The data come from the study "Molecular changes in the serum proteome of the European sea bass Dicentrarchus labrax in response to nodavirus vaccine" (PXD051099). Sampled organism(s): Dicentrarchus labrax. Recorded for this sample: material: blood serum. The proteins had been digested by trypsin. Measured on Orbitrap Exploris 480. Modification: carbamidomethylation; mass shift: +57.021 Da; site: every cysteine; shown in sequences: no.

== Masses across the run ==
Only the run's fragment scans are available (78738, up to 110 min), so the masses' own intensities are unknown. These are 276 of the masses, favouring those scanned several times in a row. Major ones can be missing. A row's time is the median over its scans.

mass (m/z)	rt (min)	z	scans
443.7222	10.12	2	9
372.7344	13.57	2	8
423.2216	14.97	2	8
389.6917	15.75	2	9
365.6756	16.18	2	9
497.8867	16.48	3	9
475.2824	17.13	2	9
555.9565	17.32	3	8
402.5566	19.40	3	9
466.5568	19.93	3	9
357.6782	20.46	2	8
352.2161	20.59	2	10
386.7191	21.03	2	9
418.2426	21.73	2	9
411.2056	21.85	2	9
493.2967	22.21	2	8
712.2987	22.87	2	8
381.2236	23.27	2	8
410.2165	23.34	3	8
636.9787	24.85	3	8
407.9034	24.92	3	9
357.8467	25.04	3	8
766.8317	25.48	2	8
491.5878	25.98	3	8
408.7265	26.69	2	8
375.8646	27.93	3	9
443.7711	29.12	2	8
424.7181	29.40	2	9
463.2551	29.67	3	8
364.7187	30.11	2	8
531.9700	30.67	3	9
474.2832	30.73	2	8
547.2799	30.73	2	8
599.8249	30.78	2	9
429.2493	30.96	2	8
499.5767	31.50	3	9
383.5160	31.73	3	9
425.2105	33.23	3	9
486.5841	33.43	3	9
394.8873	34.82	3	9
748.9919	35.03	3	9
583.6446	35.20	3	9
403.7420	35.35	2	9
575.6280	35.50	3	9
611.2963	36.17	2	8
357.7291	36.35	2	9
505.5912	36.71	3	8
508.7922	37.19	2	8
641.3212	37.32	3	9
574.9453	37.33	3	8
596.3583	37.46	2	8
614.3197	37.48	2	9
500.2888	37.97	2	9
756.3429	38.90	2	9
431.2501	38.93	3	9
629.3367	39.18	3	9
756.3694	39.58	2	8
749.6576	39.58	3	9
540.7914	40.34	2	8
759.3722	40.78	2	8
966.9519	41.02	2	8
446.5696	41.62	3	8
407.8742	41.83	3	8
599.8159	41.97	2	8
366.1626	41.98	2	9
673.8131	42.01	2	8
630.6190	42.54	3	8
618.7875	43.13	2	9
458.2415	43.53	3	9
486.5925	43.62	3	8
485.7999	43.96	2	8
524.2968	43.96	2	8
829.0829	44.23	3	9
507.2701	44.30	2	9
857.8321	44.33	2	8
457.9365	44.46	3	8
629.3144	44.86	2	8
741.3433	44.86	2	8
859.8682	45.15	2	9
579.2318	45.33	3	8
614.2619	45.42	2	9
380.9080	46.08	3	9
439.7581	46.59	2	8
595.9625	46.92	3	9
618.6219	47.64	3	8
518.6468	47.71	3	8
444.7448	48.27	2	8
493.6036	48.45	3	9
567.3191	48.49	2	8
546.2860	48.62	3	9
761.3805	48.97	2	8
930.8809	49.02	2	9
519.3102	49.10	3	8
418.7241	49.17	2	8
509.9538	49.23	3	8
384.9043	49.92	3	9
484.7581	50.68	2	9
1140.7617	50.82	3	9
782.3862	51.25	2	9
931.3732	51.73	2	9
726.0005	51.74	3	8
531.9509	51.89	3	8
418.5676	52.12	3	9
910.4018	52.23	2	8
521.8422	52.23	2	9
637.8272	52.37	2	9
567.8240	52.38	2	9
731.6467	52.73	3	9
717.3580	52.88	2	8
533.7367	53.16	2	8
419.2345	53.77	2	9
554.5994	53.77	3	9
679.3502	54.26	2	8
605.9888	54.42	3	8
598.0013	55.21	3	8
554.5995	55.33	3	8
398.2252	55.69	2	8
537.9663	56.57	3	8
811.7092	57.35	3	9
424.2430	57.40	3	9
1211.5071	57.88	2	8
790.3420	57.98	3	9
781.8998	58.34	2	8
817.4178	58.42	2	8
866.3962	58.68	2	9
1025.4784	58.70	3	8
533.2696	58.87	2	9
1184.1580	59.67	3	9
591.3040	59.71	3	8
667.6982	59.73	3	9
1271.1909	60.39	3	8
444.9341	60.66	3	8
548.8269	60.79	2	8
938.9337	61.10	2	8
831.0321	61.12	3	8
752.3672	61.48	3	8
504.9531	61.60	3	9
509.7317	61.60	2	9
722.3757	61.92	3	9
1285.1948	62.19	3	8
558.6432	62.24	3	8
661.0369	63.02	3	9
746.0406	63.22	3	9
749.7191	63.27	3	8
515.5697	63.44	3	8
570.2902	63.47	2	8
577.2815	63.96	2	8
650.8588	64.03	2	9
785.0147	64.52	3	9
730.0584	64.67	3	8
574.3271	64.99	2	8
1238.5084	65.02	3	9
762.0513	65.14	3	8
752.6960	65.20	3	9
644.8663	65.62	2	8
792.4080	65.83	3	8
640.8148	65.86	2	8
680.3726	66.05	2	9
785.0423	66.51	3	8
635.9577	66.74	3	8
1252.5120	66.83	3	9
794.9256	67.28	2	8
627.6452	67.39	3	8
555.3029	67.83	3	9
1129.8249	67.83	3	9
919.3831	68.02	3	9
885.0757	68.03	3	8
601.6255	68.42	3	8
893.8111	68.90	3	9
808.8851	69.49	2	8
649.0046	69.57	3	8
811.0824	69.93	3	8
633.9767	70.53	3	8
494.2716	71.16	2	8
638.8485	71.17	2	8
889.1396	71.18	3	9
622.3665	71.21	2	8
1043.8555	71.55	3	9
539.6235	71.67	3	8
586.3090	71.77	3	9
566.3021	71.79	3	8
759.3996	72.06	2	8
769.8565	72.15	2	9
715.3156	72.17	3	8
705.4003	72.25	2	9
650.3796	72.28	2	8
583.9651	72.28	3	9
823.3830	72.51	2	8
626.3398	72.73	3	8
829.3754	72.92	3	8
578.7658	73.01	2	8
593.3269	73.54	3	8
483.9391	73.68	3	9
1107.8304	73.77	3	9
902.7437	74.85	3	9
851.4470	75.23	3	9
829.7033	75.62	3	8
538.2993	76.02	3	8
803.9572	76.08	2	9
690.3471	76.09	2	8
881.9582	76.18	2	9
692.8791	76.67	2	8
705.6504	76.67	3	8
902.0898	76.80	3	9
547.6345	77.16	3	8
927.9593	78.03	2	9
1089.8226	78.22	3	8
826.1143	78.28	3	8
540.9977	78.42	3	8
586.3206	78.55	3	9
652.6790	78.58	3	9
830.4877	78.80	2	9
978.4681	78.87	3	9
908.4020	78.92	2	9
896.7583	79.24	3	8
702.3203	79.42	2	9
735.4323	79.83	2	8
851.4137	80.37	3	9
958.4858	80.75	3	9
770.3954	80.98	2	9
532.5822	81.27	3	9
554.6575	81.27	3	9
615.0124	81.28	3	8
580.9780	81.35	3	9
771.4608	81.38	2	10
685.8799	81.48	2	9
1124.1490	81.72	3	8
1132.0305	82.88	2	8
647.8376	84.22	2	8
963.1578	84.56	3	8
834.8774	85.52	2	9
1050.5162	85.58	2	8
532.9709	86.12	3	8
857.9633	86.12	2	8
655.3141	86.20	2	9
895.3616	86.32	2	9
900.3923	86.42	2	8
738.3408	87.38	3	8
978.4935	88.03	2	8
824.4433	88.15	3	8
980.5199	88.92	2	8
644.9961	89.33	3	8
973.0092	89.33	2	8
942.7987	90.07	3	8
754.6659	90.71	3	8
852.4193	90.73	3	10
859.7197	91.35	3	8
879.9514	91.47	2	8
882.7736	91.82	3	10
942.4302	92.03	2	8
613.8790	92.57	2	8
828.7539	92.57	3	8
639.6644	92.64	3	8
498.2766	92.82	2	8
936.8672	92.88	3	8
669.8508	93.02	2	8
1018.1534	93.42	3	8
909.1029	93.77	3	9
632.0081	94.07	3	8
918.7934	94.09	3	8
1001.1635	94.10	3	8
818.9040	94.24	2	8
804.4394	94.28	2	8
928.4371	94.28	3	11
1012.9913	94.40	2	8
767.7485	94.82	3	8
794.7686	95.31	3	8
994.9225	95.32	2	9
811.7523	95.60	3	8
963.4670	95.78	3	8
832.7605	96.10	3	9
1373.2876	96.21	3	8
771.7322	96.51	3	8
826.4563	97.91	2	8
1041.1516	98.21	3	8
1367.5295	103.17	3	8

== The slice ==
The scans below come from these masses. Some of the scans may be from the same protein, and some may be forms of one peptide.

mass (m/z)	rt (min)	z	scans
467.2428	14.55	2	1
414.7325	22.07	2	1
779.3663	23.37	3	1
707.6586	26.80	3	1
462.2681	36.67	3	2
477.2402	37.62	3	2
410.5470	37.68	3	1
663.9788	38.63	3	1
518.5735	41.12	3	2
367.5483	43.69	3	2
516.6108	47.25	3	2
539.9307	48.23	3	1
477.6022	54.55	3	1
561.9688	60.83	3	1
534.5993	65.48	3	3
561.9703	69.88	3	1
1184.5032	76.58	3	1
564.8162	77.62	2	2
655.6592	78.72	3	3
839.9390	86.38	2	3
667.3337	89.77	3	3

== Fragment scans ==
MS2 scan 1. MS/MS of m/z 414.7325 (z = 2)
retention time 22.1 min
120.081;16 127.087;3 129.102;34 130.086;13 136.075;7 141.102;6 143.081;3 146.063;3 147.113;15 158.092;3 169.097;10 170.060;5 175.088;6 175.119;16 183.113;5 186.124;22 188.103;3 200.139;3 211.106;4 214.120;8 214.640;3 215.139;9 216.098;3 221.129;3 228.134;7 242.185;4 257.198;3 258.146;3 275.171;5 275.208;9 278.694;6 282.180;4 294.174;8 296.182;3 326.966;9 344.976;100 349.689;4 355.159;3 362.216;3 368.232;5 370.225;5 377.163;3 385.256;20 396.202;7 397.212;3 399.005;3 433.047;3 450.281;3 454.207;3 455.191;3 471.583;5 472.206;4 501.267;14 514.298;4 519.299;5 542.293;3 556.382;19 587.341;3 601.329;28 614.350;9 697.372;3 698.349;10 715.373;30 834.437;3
Labelled peaks:
175.119	y1
385.256	y3
514.298	y4
601.329	y5
715.373	y6
228.134	b2
158.092	y1-NH3
368.232	y3-NH3
698.349	y6-NH3
211.106	b2-NH3
200.139	a2
Putative IDs:
1) INSEPLR - 99%

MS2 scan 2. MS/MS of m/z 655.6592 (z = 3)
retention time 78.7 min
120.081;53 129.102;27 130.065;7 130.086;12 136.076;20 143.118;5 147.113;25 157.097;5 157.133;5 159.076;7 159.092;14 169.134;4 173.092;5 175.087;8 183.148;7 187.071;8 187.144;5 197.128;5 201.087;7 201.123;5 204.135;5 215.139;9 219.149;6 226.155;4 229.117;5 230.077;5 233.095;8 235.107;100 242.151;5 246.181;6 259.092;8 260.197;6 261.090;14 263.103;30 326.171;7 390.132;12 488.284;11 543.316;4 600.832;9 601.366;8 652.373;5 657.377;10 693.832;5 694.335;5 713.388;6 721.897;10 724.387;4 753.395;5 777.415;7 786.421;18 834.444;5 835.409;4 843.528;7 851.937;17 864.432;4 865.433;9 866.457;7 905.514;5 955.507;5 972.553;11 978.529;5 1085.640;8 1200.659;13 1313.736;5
Labelled peaks:
147.113	y1
246.181	y2
488.284	y4
601.366	y5
972.553	y8
1085.640	y9
543.316	y9(2+)
1200.659	y10
600.832	y10(2+)
1313.736	y11
657.377	y11(2+)
721.897	y12(2+)
786.421	y13(2+)
851.937	y14(2+)
263.103	b2
129.102	y1-H2O
130.086	y1-NH3
713.388	y12-NH3(2+)
777.415	y13-H2O(2+)
235.107	a2
201.123	int(ID-CO)
229.117	int(ID)
233.095	int(ME-CO)
259.092	int(EE)
261.090	int(ME)
390.132	int(MEE)
120.081	F immonium
Putative IDs:
1) DFMEEIDLENKINQVK - 99%

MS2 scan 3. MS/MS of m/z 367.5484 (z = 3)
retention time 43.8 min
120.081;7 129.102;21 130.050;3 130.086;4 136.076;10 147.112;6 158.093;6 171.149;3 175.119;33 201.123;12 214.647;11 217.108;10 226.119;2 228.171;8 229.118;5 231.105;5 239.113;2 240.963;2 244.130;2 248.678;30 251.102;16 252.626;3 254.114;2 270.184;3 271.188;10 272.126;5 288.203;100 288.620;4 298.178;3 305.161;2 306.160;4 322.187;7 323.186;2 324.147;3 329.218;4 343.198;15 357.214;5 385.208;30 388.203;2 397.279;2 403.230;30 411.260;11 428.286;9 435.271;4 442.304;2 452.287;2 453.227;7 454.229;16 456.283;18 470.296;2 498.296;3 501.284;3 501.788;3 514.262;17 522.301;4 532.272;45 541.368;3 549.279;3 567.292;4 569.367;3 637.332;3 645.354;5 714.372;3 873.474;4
Labelled peaks:
175.119	y1
288.203	y2
403.230	y3
532.272	y4
645.354	y5
323.186	y5(2+)
873.474	y7
501.284	y8(2+)
228.171	b2
343.198	b3
456.283	b4
569.367	b5
158.093	y1-NH3
514.262	y4-H2O
428.286	a4
541.368	a5
201.123	int(DI-CO)
229.118	int(DI)
244.130	int(KD)
357.214	int(KDI)
470.296	int(KDIL)
501.788	y8(2+)+i
Putative IDs:
1) VKDILEDIR - 99%

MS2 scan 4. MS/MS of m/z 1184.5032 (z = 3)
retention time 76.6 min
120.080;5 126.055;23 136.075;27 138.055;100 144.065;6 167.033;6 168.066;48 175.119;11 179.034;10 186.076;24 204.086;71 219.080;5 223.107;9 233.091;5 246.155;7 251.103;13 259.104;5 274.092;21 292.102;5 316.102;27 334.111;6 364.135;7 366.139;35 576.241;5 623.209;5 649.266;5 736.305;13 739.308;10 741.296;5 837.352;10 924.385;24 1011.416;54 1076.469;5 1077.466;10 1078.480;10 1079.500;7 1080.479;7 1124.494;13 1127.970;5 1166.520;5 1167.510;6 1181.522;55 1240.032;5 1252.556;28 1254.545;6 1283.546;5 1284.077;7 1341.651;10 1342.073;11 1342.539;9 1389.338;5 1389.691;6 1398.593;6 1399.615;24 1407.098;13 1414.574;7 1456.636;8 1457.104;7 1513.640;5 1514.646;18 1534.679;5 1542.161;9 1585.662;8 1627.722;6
Labelled peaks:
175.119	y1
246.155	y2
649.266	y5
736.305	y6
837.352	y7
924.385	y8
1011.416	y9
1124.494	y10
1181.522	y11
1252.556	y12
1399.615	y13
1514.646	y14
1627.722	y15
1127.970	y20(2+)
1284.077	y23(2+)
1407.098	y25(2+)
1456.636	y26(2+)
1513.640	y27(2+)
1542.161	y28(2+)
1585.662	y29(2+)
251.103	b2
739.308	b7
1240.032	y22-NH3(2+)
1398.593	y25-NH3(2+)
233.091	b2-H2O
364.135	b3-H2O
623.209	b6-NH3
223.107	a2
219.080	int(SM)
259.104	int(SGN)
120.080	F immonium
136.075	Y immonium
Putative IDs:
1) YSMSGNVMDAQLSHNCELDFAGLSSTSNCEAR - 99%

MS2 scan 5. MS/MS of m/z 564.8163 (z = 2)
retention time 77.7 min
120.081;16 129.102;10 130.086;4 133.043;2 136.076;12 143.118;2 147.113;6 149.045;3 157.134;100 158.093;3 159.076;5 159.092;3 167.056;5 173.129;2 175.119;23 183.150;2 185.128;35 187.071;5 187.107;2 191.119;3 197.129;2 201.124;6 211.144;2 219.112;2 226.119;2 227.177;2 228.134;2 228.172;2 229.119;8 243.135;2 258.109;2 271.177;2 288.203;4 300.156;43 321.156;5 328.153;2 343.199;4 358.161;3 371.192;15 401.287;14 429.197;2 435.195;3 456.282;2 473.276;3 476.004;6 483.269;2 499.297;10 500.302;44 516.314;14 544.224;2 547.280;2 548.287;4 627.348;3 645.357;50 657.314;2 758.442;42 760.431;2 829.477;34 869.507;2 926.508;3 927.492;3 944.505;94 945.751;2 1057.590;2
Labelled peaks:
175.119	y1
288.203	y2
401.287	y3
516.314	y4
645.357	y5
758.442	y6
829.477	y7
944.505	y8
1057.590	y9
185.128	b2
300.156	b3
371.192	b4
158.093	y1-NH3
271.177	y2-NH3
627.348	y5-H2O
157.134	a2
343.199	a4
159.076	int(DA-CO)
187.071	int(DA)
201.124	int(LD-CO)
227.177	int(II)
229.119	int(LD)
243.135	int(IE)
358.161	int(IED)
429.197	int(DAIE)
Putative IDs:
1) ALDAIEDIIR - 99%

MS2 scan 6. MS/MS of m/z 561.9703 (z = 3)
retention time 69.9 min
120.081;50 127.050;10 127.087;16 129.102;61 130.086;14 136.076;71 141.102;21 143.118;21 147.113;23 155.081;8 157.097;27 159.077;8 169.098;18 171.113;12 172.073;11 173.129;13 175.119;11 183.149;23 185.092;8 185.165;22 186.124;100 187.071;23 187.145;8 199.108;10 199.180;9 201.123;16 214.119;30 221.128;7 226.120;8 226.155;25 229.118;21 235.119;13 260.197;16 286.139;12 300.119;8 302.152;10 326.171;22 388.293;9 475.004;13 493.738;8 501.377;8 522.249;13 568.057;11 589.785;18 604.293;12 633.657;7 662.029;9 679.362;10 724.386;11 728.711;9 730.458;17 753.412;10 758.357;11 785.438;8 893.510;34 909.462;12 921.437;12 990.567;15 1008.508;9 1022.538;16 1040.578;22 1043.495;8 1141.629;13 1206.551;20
Labelled peaks:
147.113	y1
260.197	y2
388.293	y3
501.377	y4
893.510	y7
1040.578	y8
1141.629	y9
679.362	y11(2+)
785.438	y13(2+)
214.119	b2
129.102	y1-H2O
130.086	y1-NH3
186.124	a2
120.081	F immonium
136.076	Y immonium
Putative IDs:
1) NVIDTTFYNDIKLK - 99%

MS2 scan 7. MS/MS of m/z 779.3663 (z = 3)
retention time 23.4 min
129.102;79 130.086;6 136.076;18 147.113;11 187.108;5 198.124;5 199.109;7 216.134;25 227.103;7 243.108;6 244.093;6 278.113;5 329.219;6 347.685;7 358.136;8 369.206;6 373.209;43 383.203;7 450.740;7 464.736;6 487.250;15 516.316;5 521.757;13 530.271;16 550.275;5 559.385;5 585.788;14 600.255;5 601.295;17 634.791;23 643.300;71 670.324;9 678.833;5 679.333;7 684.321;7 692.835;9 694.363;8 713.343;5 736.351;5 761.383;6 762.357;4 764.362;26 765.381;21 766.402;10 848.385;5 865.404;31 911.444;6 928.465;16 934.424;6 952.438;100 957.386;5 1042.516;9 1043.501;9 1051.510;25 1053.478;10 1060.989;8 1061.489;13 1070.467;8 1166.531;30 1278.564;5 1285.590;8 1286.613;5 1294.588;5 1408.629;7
Labelled peaks:
147.113	y1
373.209	y3
187.108	y3(2+)
487.250	y4
601.295	y5
764.362	y6
865.404	y7
952.438	y8
1051.510	y9
1166.531	y10
1294.588	y11
1408.629	y12
1060.989	y18(2+)
216.134	b2
329.219	b3
694.363	b6
347.685	b6(2+)
383.203	b7(2+)
928.465	b8
464.736	b8(2+)
1042.516	b9
521.757	b9(2+)
585.788	b10(2+)
1285.590	b11
643.300	b11(2+)
692.835	b12(2+)
736.351	b13(2+)
129.102	y1-H2O
130.086	y1-NH3
848.385	y7-NH3
934.424	y8-H2O
198.124	b2-H2O
199.109	b2-NH3
911.444	b8-NH3
634.791	b11-NH3(2+)
684.321	b12-NH3(2+)
227.103	int(PE)
243.108	int(NQ)
244.093	int(QD)
278.113	int(YN)
358.136	int(NQD)
136.076	Y immonium
1061.489	y18(2+)+i
Putative IDs:
1) SKLNNHAYNQDVSTYNNPEK - 99%

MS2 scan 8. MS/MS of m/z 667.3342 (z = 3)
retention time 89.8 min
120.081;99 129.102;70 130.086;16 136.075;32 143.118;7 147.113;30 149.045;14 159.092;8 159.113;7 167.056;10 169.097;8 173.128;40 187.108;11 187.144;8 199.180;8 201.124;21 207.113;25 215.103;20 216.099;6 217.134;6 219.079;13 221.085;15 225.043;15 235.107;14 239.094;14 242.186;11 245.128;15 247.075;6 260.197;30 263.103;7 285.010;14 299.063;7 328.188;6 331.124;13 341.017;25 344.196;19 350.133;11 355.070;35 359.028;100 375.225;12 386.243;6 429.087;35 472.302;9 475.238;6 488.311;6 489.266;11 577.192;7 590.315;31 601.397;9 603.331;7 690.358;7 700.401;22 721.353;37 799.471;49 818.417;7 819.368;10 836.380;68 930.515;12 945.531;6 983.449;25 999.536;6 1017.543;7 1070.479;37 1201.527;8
Labelled peaks:
147.113	y1
260.197	y2
375.225	y3
489.266	y4
590.315	y5
721.353	y6
836.380	y7
983.449	y8
1070.479	y9
1201.527	y10
215.103	b2
328.188	b3
700.401	b6
799.471	b7
930.515	b8
1017.543	b9
129.102	y1-H2O
130.086	y1-NH3
242.186	y2-H2O
999.536	b9-H2O
187.108	a2
207.113	int(SF-CO)
216.099	int(TN)
217.134	int(PF-CO)
219.079	int(MS)
235.107	int(SF)
245.128	int(PF)
247.075	int(DM)
263.103	int(FD)
331.124	int(TND)
344.196	int(PFV)
350.133	int(SFD)
475.238	int(PFVM)
120.081	F immonium
Putative IDs:
1) VDIKPFVMSFDMTNDLK - 99%

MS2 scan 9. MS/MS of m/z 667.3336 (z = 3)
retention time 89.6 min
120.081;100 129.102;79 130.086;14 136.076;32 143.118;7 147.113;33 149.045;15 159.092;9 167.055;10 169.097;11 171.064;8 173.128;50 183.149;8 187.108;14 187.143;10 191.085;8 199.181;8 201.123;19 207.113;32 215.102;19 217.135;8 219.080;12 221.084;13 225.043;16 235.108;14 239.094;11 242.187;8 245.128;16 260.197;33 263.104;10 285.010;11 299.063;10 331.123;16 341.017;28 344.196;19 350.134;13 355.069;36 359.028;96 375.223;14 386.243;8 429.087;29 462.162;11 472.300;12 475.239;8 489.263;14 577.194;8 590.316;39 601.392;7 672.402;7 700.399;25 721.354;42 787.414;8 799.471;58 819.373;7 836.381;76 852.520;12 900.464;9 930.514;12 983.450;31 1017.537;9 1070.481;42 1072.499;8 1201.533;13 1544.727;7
The same precursor as scan 8 and at about the same time. Recurring here: scan 8's y2, y3, y4, y5, y6, y7, y8 and y9.
Labelled peaks:
147.113	y1
260.197	y2
375.223	y3
489.263	y4
590.316	y5
721.354	y6
836.381	y7
983.450	y8
1070.481	y9
215.102	b2
700.399	b6
799.471	b7
930.514	b8
1017.537	b9
129.102	y1-H2O
130.086	y1-NH3
242.187	y2-H2O
187.108	a2
672.402	a6
191.085	int(MS-CO)
207.113	int(SF-CO)
217.135	int(PF-CO)
219.080	int(MS)
235.108	int(SF)
245.128	int(PF)
263.104	int(FD)
331.123	int(TND)
344.196	int(PFV)
350.134	int(SFD)
462.162	int(DMTN)
475.239	int(PFVM)
120.081	F immonium
Putative IDs:
1) VDIKPFVMSFDMTNDLK - 99%

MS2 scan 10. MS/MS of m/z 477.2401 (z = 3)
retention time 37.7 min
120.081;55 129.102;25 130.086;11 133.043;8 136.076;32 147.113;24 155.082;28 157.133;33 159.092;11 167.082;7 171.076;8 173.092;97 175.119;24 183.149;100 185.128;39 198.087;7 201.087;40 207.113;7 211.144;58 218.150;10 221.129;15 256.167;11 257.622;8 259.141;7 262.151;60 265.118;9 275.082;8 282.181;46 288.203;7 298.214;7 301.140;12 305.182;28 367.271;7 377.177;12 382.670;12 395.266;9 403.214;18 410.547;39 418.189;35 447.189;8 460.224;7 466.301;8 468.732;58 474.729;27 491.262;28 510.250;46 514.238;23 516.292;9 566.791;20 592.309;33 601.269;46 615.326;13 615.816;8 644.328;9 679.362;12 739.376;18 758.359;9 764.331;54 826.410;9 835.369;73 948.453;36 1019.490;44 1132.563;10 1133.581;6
Labelled peaks:
175.119	y1
262.151	y2
377.177	y3
514.238	y4
257.622	y4(2+)
601.269	y5
301.140	y5(2+)
764.331	y6
382.670	y6(2+)
835.369	y7
418.189	y7(2+)
948.453	y8
474.729	y8(2+)
1019.490	y9
510.250	y9(2+)
566.791	y10(2+)
410.547	y11(3+)
201.087	b2
173.092	a2
157.133	int(LA-CO)
183.149	int(PL-CO)
185.128	int(LA)
211.144	int(PL)
256.167	int(ALA)
282.181	int(PLA)
298.214	int(LAL)
395.266	int(PLAL)
466.301	int(PLALA)
136.076	Y immonium
Putative IDs:
1) AEPLALAYSHDSR - 99%
Likely co-fragmented peptide: QSFTWSAK, 2+, precursor 477.74. Ions: y1 147.113, y2 218.150, y3 305.182, y4 491.262, y5 592.309, y6 739.376, y7 826.410

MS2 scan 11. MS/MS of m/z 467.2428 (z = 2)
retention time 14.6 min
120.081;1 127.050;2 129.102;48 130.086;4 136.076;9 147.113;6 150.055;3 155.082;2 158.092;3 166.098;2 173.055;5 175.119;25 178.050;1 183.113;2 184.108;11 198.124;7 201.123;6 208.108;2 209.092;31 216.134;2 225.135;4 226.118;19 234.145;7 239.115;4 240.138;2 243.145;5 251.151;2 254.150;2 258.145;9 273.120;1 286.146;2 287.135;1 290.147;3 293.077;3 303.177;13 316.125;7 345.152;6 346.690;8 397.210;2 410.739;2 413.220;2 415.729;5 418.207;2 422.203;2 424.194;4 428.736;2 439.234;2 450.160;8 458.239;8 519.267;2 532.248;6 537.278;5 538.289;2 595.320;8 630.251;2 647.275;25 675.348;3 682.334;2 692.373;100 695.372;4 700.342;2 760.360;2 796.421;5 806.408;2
Labelled peaks:
147.113	y1
234.145	y2
397.210	y3
695.372	y6
796.421	y7
239.115	b2
424.194	b4
537.278	b5
700.342	b6
129.102	y1-H2O
130.086	y1-NH3
216.134	y2-H2O
519.267	b5-H2O
682.334	b6-H2O
458.239	precursor-H2O(2+)
136.076	Y immonium
Putative IDs:
1) HTGQLYSK - 90%

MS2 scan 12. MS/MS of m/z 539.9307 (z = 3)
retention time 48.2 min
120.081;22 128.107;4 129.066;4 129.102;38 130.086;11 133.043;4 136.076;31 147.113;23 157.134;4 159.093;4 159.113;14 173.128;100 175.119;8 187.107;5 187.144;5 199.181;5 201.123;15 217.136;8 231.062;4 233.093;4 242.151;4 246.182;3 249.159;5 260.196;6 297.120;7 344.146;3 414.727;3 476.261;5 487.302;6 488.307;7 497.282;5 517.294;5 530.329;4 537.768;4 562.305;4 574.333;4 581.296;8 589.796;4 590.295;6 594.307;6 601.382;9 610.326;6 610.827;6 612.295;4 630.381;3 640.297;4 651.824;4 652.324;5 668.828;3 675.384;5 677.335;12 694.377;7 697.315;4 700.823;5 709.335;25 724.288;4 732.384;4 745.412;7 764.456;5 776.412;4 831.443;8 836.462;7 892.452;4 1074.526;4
Labelled peaks:
147.113	y1
260.196	y2
581.296	y5
694.377	y6
831.443	y7
1074.526	y9
537.768	y9(2+)
594.307	y10(2+)
651.824	y11(2+)
709.335	y12(2+)
201.123	b2
129.102	y1-H2O
130.086	y1-NH3
476.261	y4-H2O
630.381	y6-CH4SO
562.305	y10-CH4SO(2+)
677.335	y12-CH4SO(2+)
700.823	y12-NH3(2+)
640.297	b6-H2O
173.128	a2
231.062	int(DD)
344.146	int(IDD)
652.324	y11(2+)+i
Putative IDs:
1) SIDDLNEHISSM(ox)LK - 99%

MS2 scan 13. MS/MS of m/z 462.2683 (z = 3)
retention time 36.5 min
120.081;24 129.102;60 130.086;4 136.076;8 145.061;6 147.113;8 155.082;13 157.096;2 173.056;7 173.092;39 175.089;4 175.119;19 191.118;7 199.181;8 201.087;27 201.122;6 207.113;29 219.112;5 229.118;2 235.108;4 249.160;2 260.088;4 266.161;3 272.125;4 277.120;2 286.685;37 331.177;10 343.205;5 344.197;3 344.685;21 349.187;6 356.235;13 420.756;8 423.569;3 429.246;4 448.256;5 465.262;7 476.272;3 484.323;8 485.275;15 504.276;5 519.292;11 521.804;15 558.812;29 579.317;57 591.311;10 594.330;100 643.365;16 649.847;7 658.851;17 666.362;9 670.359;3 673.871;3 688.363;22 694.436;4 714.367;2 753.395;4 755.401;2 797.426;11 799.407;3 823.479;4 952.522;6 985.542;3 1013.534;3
Compared with scan 3, this peptide measures about 284.16 Da heavier. Shared peaks include that scan's y1. Shifted by that mass, divided by the ion's charge: scan 3's y5(2+) to 465.262 (y7(2+) here), y8(2+) to 643.365 (y10(2+) here).
Labelled peaks:
175.119	y1
286.685	y4(2+)
344.197	y5(2+)
465.262	y7(2+)
521.804	y8(2+)
579.317	y9(2+)
643.365	y10(2+)
429.246	y10(3+)
670.359	y5-NH3
799.407	y6-NH3
Putative IDs:
1) VKDILEDIRQR - 99%

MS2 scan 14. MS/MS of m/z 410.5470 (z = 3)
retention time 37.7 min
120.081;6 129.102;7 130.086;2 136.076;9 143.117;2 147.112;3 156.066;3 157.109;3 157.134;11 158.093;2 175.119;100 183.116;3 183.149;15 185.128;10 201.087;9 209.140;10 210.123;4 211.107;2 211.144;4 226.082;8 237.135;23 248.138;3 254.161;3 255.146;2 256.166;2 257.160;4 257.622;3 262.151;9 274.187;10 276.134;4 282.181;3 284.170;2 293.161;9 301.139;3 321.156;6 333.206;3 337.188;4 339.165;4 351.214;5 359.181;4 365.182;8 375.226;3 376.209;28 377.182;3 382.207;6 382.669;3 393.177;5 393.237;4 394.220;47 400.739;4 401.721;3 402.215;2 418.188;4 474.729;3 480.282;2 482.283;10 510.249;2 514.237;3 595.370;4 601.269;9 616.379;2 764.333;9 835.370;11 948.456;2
Against scan 10, the neutral mass is about 200.08 Da lighter. The peaks in common include that scan's y5(2+), y6, y6(2+), y7, y7(2+), y8, y8(2+) and y9(2+).
Labelled peaks:
175.119	y1
262.151	y2
377.182	y3
514.237	y4
257.622	y4(2+)
601.269	y5
301.139	y5(2+)
764.333	y6
382.669	y6(2+)
835.370	y7
418.188	y7(2+)
948.456	y8
474.729	y8(2+)
510.249	y9(2+)
211.144	b2
282.181	b3
157.109	y1-H2O
158.093	y1-NH3
183.149	a2
256.166	int(ALA)
136.076	Y immonium
Putative IDs:
1) PLALAYSHDSR - 99%

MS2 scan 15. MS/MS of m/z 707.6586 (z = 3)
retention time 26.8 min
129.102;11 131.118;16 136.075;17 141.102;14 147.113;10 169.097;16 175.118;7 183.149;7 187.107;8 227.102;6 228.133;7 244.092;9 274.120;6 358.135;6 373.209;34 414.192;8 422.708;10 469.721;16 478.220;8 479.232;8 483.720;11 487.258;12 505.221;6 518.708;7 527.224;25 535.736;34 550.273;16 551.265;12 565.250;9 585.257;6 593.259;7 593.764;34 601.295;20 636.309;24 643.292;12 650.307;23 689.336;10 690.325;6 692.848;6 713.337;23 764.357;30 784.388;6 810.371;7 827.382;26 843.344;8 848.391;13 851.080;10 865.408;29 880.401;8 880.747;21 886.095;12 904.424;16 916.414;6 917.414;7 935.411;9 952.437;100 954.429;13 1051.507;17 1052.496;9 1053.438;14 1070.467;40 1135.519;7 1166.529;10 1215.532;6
Against scan 7, this peptide measures about 215.12 Da lighter. Shared peaks include scan 7's y3(2+), y4, y5, y6, y7, y8, y9 and y10. Moved by the same mass, divided by the ion's charge: scan 7's b6 to 479.232 (b4 here), b8 to 713.337 (b6 here), b9 to 827.382 (b7 here), b9(2+) to 414.192 (b7(2+) here), b10(2+) to 478.220 (b8(2+) here).
Labelled peaks:
147.113	y1
373.209	y3
187.107	y3(2+)
487.258	y4
601.295	y5
764.357	y6
865.408	y7
952.437	y8
1051.507	y9
1166.529	y10
228.133	b2
479.232	b4
550.273	b5
713.337	b6
827.382	b7
414.192	b7(2+)
478.220	b8(2+)
1070.467	b9
535.736	b9(2+)
129.102	y1-H2O
848.391	y7-NH3
935.411	y8-NH3
1053.438	b9-NH3
527.224	b9-NH3(2+)
227.102	int(PE)
244.092	int(QD)
358.135	int(NQD)
136.075	Y immonium
Putative IDs:
1) LNNHAYNQDVSTYNNPEK - 99%

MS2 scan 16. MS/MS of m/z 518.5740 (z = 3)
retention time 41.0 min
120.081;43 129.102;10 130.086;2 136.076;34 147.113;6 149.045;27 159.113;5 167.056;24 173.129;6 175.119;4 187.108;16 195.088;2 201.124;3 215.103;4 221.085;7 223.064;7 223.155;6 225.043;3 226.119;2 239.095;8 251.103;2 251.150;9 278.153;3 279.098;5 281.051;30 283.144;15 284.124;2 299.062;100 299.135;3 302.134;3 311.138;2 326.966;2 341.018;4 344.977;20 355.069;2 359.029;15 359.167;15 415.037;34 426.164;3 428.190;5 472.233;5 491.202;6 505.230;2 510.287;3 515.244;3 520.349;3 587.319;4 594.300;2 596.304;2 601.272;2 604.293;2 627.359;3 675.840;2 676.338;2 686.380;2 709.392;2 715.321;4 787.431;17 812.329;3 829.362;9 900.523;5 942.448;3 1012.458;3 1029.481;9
Labelled peaks:
147.113	y1
278.153	y2
472.233	y4
601.272	y5
715.321	y6
829.362	y7
942.448	y8
1029.481	y9
515.244	y9(2+)
311.138	b2
426.164	b3
129.102	y1-H2O
130.086	y1-NH3
812.329	y7-NH3
1012.458	y9-NH3
283.144	a2
284.124	int(DVS-H2O)
302.134	int(DVS)
120.081	F immonium
136.076	Y immonium
Putative IDs:
1) FYDVSLNNEGHMK - 99%

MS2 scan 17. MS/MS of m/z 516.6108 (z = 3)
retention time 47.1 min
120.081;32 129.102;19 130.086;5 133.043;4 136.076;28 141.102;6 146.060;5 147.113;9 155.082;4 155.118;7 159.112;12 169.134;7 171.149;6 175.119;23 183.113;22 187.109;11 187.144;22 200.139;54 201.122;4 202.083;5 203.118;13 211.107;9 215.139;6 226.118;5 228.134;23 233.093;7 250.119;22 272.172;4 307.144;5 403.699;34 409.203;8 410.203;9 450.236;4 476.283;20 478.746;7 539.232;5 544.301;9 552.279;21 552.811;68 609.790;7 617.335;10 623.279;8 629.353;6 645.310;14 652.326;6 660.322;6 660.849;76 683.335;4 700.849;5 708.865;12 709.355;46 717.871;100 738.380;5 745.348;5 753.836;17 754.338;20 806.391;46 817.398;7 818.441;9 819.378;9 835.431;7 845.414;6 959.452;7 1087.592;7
Labelled peaks:
175.119	y1
476.283	y4
738.380	y6
552.811	y9(2+)
617.335	y10(2+)
660.849	y11(2+)
717.871	y12(2+)
228.134	b2
1087.592	y9-NH3
544.301	y9-NH3(2+)
708.865	y12-H2O(2+)
709.355	y12-NH3(2+)
211.107	b2-NH3
200.139	a2
187.144	int(TI-CO)
202.083	int(NS)
215.139	int(TI)
120.081	F immonium
Putative IDs:
1) INSEPLRFDSTIR - 99%

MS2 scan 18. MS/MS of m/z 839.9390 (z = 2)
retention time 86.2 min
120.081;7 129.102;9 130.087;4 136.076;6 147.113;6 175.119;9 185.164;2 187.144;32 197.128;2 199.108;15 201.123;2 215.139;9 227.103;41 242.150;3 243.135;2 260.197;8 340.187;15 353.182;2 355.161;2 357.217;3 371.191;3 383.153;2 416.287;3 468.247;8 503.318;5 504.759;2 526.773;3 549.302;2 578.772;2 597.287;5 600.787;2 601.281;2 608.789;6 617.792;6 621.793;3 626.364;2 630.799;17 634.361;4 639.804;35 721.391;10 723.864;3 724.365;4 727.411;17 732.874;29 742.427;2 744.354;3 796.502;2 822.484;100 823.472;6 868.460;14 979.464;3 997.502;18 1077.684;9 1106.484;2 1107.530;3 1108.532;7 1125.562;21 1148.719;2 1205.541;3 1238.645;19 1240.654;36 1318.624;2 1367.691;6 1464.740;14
Labelled peaks:
147.113	y1
260.197	y2
416.287	y4
503.318	y5
634.361	y6
721.391	y7
868.460	y8
997.502	y9
1125.562	y10
1238.645	y11
1367.691	y12
1464.740	y13
732.874	y13(2+)
215.139	b2
129.102	y1-H2O
130.087	y1-NH3
1108.532	y10-NH3
723.864	y13-H2O(2+)
724.365	y13-NH3(2+)
197.128	b2-H2O
187.144	a2
340.187	int(LPE)
353.182	int(EIQ-H2O)
371.191	int(EIQ)
468.247	int(PEIQ)
597.287	int(PEIQE)
744.354	int(PEIQEF)
120.081	F immonium
Putative IDs:
1) TLPEIQEFSMSGVLK - 99%

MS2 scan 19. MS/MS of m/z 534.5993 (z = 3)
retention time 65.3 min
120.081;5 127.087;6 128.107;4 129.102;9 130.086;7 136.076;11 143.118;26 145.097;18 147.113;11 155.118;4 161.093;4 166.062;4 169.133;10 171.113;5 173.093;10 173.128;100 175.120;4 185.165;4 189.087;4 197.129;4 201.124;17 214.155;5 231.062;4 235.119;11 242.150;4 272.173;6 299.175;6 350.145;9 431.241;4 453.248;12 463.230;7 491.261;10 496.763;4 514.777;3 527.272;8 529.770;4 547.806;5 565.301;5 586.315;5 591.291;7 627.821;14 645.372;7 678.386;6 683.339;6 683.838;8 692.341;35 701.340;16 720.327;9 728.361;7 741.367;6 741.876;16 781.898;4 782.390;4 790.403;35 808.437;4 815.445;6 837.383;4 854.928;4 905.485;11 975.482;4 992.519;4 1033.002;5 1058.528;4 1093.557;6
Relative to scan 12, this peptide measures about 15.99 Da lighter. The peaks in common include that scan's b2 and y1. Shifted by that mass, divided by the ion's charge: scan 12's y5 to 565.301, y6 to 678.386, y7 to 815.445, y9 to 1058.528, y9(2+) to 529.770.
Labelled peaks:
147.113	y1
565.301	y5
678.386	y6
815.445	y7
1058.528	y9
529.770	y9(2+)
586.315	y10(2+)
701.340	y12(2+)
201.124	b2
129.102	y1-H2O
130.086	y1-NH3
692.341	y12-H2O(2+)
173.128	a2
Putative IDs:
1) SIDDLNEHISSMLK - 99%
Likely co-fragmented peptide: GIQIVTSPYTIHFK, 3+, precursor 535.30. Ions: b2 171.113, y3 431.241, y5 645.372, y6 808.437, y7 905.485, y8 992.519

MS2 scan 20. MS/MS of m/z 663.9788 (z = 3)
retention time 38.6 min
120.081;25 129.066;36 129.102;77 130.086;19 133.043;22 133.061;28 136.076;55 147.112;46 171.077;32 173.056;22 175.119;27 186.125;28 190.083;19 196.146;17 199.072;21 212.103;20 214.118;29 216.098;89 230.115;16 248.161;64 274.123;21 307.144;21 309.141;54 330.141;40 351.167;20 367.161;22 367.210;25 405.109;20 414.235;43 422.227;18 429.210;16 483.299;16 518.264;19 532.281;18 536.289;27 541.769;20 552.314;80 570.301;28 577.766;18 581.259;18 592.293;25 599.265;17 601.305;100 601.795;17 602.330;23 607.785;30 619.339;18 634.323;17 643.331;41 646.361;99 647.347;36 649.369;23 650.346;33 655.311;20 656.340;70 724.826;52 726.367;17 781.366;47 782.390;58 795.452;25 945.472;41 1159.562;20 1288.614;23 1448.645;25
Labelled peaks:
147.112	y1
248.161	y2
619.339	y5
945.472	y7
1159.562	y9
1288.614	y10
1448.645	y11
724.826	y11(2+)
781.366	y12(2+)
216.098	b2
330.141	b3
429.210	b4
129.102	y1-H2O
130.086	y1-NH3
199.072	b2-NH3
405.109	int(CED)
133.043	C(cam) immonium
136.076	Y immonium
Putative IDs:
1) TNNVICEDVYYKQDTK - 99%

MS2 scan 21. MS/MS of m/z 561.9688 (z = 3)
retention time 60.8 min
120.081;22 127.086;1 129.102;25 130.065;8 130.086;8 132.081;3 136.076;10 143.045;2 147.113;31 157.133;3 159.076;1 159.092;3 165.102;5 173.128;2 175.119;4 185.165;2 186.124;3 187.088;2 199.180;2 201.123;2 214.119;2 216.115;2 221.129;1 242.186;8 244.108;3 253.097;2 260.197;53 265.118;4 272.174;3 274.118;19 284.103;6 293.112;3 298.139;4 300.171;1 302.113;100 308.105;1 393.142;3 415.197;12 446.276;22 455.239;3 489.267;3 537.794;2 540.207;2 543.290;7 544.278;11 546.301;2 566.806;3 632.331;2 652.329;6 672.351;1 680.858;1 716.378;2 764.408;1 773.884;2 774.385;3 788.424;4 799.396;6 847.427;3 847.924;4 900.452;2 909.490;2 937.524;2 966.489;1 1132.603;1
Labelled peaks:
147.113	y1
260.197	y2
489.267	y4
652.329	y5
799.396	y6
900.452	y7
242.186	b2
129.102	y1-H2O
130.086	y1-NH3
393.142	int(YND)
540.207	int(FYND)
120.081	F immonium
136.076	Y immonium
Putative IDs:
1) LKNVIDTTFYNDIK - 99%

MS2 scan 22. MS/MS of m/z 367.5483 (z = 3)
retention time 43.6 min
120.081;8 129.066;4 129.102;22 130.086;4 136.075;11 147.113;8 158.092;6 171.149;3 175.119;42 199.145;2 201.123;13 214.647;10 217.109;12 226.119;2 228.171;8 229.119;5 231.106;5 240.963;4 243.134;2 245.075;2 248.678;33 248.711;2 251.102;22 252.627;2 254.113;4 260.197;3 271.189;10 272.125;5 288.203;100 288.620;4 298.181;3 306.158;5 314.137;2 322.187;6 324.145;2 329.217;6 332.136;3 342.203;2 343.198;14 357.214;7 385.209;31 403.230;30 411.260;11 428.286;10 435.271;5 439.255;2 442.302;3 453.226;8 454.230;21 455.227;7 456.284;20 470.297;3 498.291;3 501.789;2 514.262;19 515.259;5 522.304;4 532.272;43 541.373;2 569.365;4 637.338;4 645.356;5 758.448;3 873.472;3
The same precursor as scan 3 and at about the same time. Shared peaks include scan 3's b4, b5, y1, y2, y3, y4, y5 and y7.
Labelled peaks:
175.119	y1
288.203	y2
403.230	y3
532.272	y4
645.356	y5
758.448	y6
873.472	y7
228.171	b2
343.198	b3
456.284	b4
569.365	b5
158.092	y1-NH3
514.262	y4-H2O
439.255	b4-NH3
428.286	a4
541.373	a5
201.123	int(DI-CO)
229.119	int(DI)
243.134	int(LE)
245.075	int(ED)
342.203	int(DIL)
357.214	int(KDI)
470.297	int(KDIL)
Putative IDs:
1) VKDILEDIR - 99%

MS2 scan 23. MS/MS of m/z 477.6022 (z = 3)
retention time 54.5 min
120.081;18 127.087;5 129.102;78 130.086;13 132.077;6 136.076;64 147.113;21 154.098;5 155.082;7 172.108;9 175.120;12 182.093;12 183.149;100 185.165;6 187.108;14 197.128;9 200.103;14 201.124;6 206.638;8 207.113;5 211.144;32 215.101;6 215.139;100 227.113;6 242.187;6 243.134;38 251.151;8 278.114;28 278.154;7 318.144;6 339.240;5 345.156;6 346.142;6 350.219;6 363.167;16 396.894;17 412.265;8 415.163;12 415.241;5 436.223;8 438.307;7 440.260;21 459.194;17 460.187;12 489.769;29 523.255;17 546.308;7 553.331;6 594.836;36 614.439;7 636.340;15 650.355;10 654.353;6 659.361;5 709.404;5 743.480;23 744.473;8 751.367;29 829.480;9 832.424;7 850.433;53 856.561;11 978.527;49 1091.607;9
Labelled peaks:
147.113	y1
278.154	y2
436.223	y4
523.255	y5
636.340	y6
751.367	y7
850.433	y8
978.527	y9
489.769	y9(2+)
1091.607	y10
546.308	y10(2+)
594.836	y11(2+)
396.894	y11(3+)
659.361	y12(2+)
243.134	b2
129.102	y1-H2O
130.086	y1-NH3
832.424	y8-H2O
650.355	y12-H2O(2+)
215.139	a2
339.240	int(PIK)
438.307	int(PIKV)
553.331	int(PIKVD)
Putative IDs:
1) LEPIKVDLSGTMK - 99%

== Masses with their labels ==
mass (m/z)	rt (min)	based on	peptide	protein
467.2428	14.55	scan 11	HTGQLYSK	apoba
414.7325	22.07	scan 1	INSEPLR	apoba
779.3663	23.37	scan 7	SKLNNHAYNQDVSTYNNPEK	apoba
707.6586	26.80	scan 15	LNNHAYNQDVSTYNNPEK	apoba
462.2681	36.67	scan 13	VKDILEDIRQR	apoba
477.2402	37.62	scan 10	AEPLALAYSHDSR	apoba
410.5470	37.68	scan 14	PLALAYSHDSR	apoba
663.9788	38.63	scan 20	TNNVICEDVYYKQDTK	apoba
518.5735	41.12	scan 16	FYDVSLNNEGHMK	apoba
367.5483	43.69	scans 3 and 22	VKDILEDIR	apoba
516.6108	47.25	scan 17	INSEPLRFDSTIR	apoba
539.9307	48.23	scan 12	SIDDLNEHISSM(ox)LK	apoba
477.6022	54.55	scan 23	LEPIKVDLSGTMK	apoba
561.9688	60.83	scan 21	LKNVIDTTFYNDIK	apoba
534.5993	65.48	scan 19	SIDDLNEHISSMLK	apoba
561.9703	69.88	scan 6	NVIDTTFYNDIKLK	apoba
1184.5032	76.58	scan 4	YSMSGNVMDAQLSHNCELDFAGLSSTSNCEAR	apoba
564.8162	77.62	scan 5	ALDAIEDIIR	apoba
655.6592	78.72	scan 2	DFMEEIDLENKINQVK	apoba
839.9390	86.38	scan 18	TLPEIQEFSMSGVLK	apoba
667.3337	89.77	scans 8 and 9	VDIKPFVMSFDMTNDLK	apoba

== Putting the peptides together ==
- Scans 1, 2, 3, 4, 5, 6, 7, 8, 9, 10, 11, 12, 13, 14, 15, 16, 17, 18, 19, 20, 21, 22 and 23: 20 peptides of Apolipoprotein Ba (apoba, A0A8C4DSJ0). These scans cover residues 1749-1807, 1833-1877, 1903-1910, 1915-1927, 1964-1983, 2006-2020, 2085-2100, 2186-2195, 2373-2386 and 2457-2483 of its 4412 residues.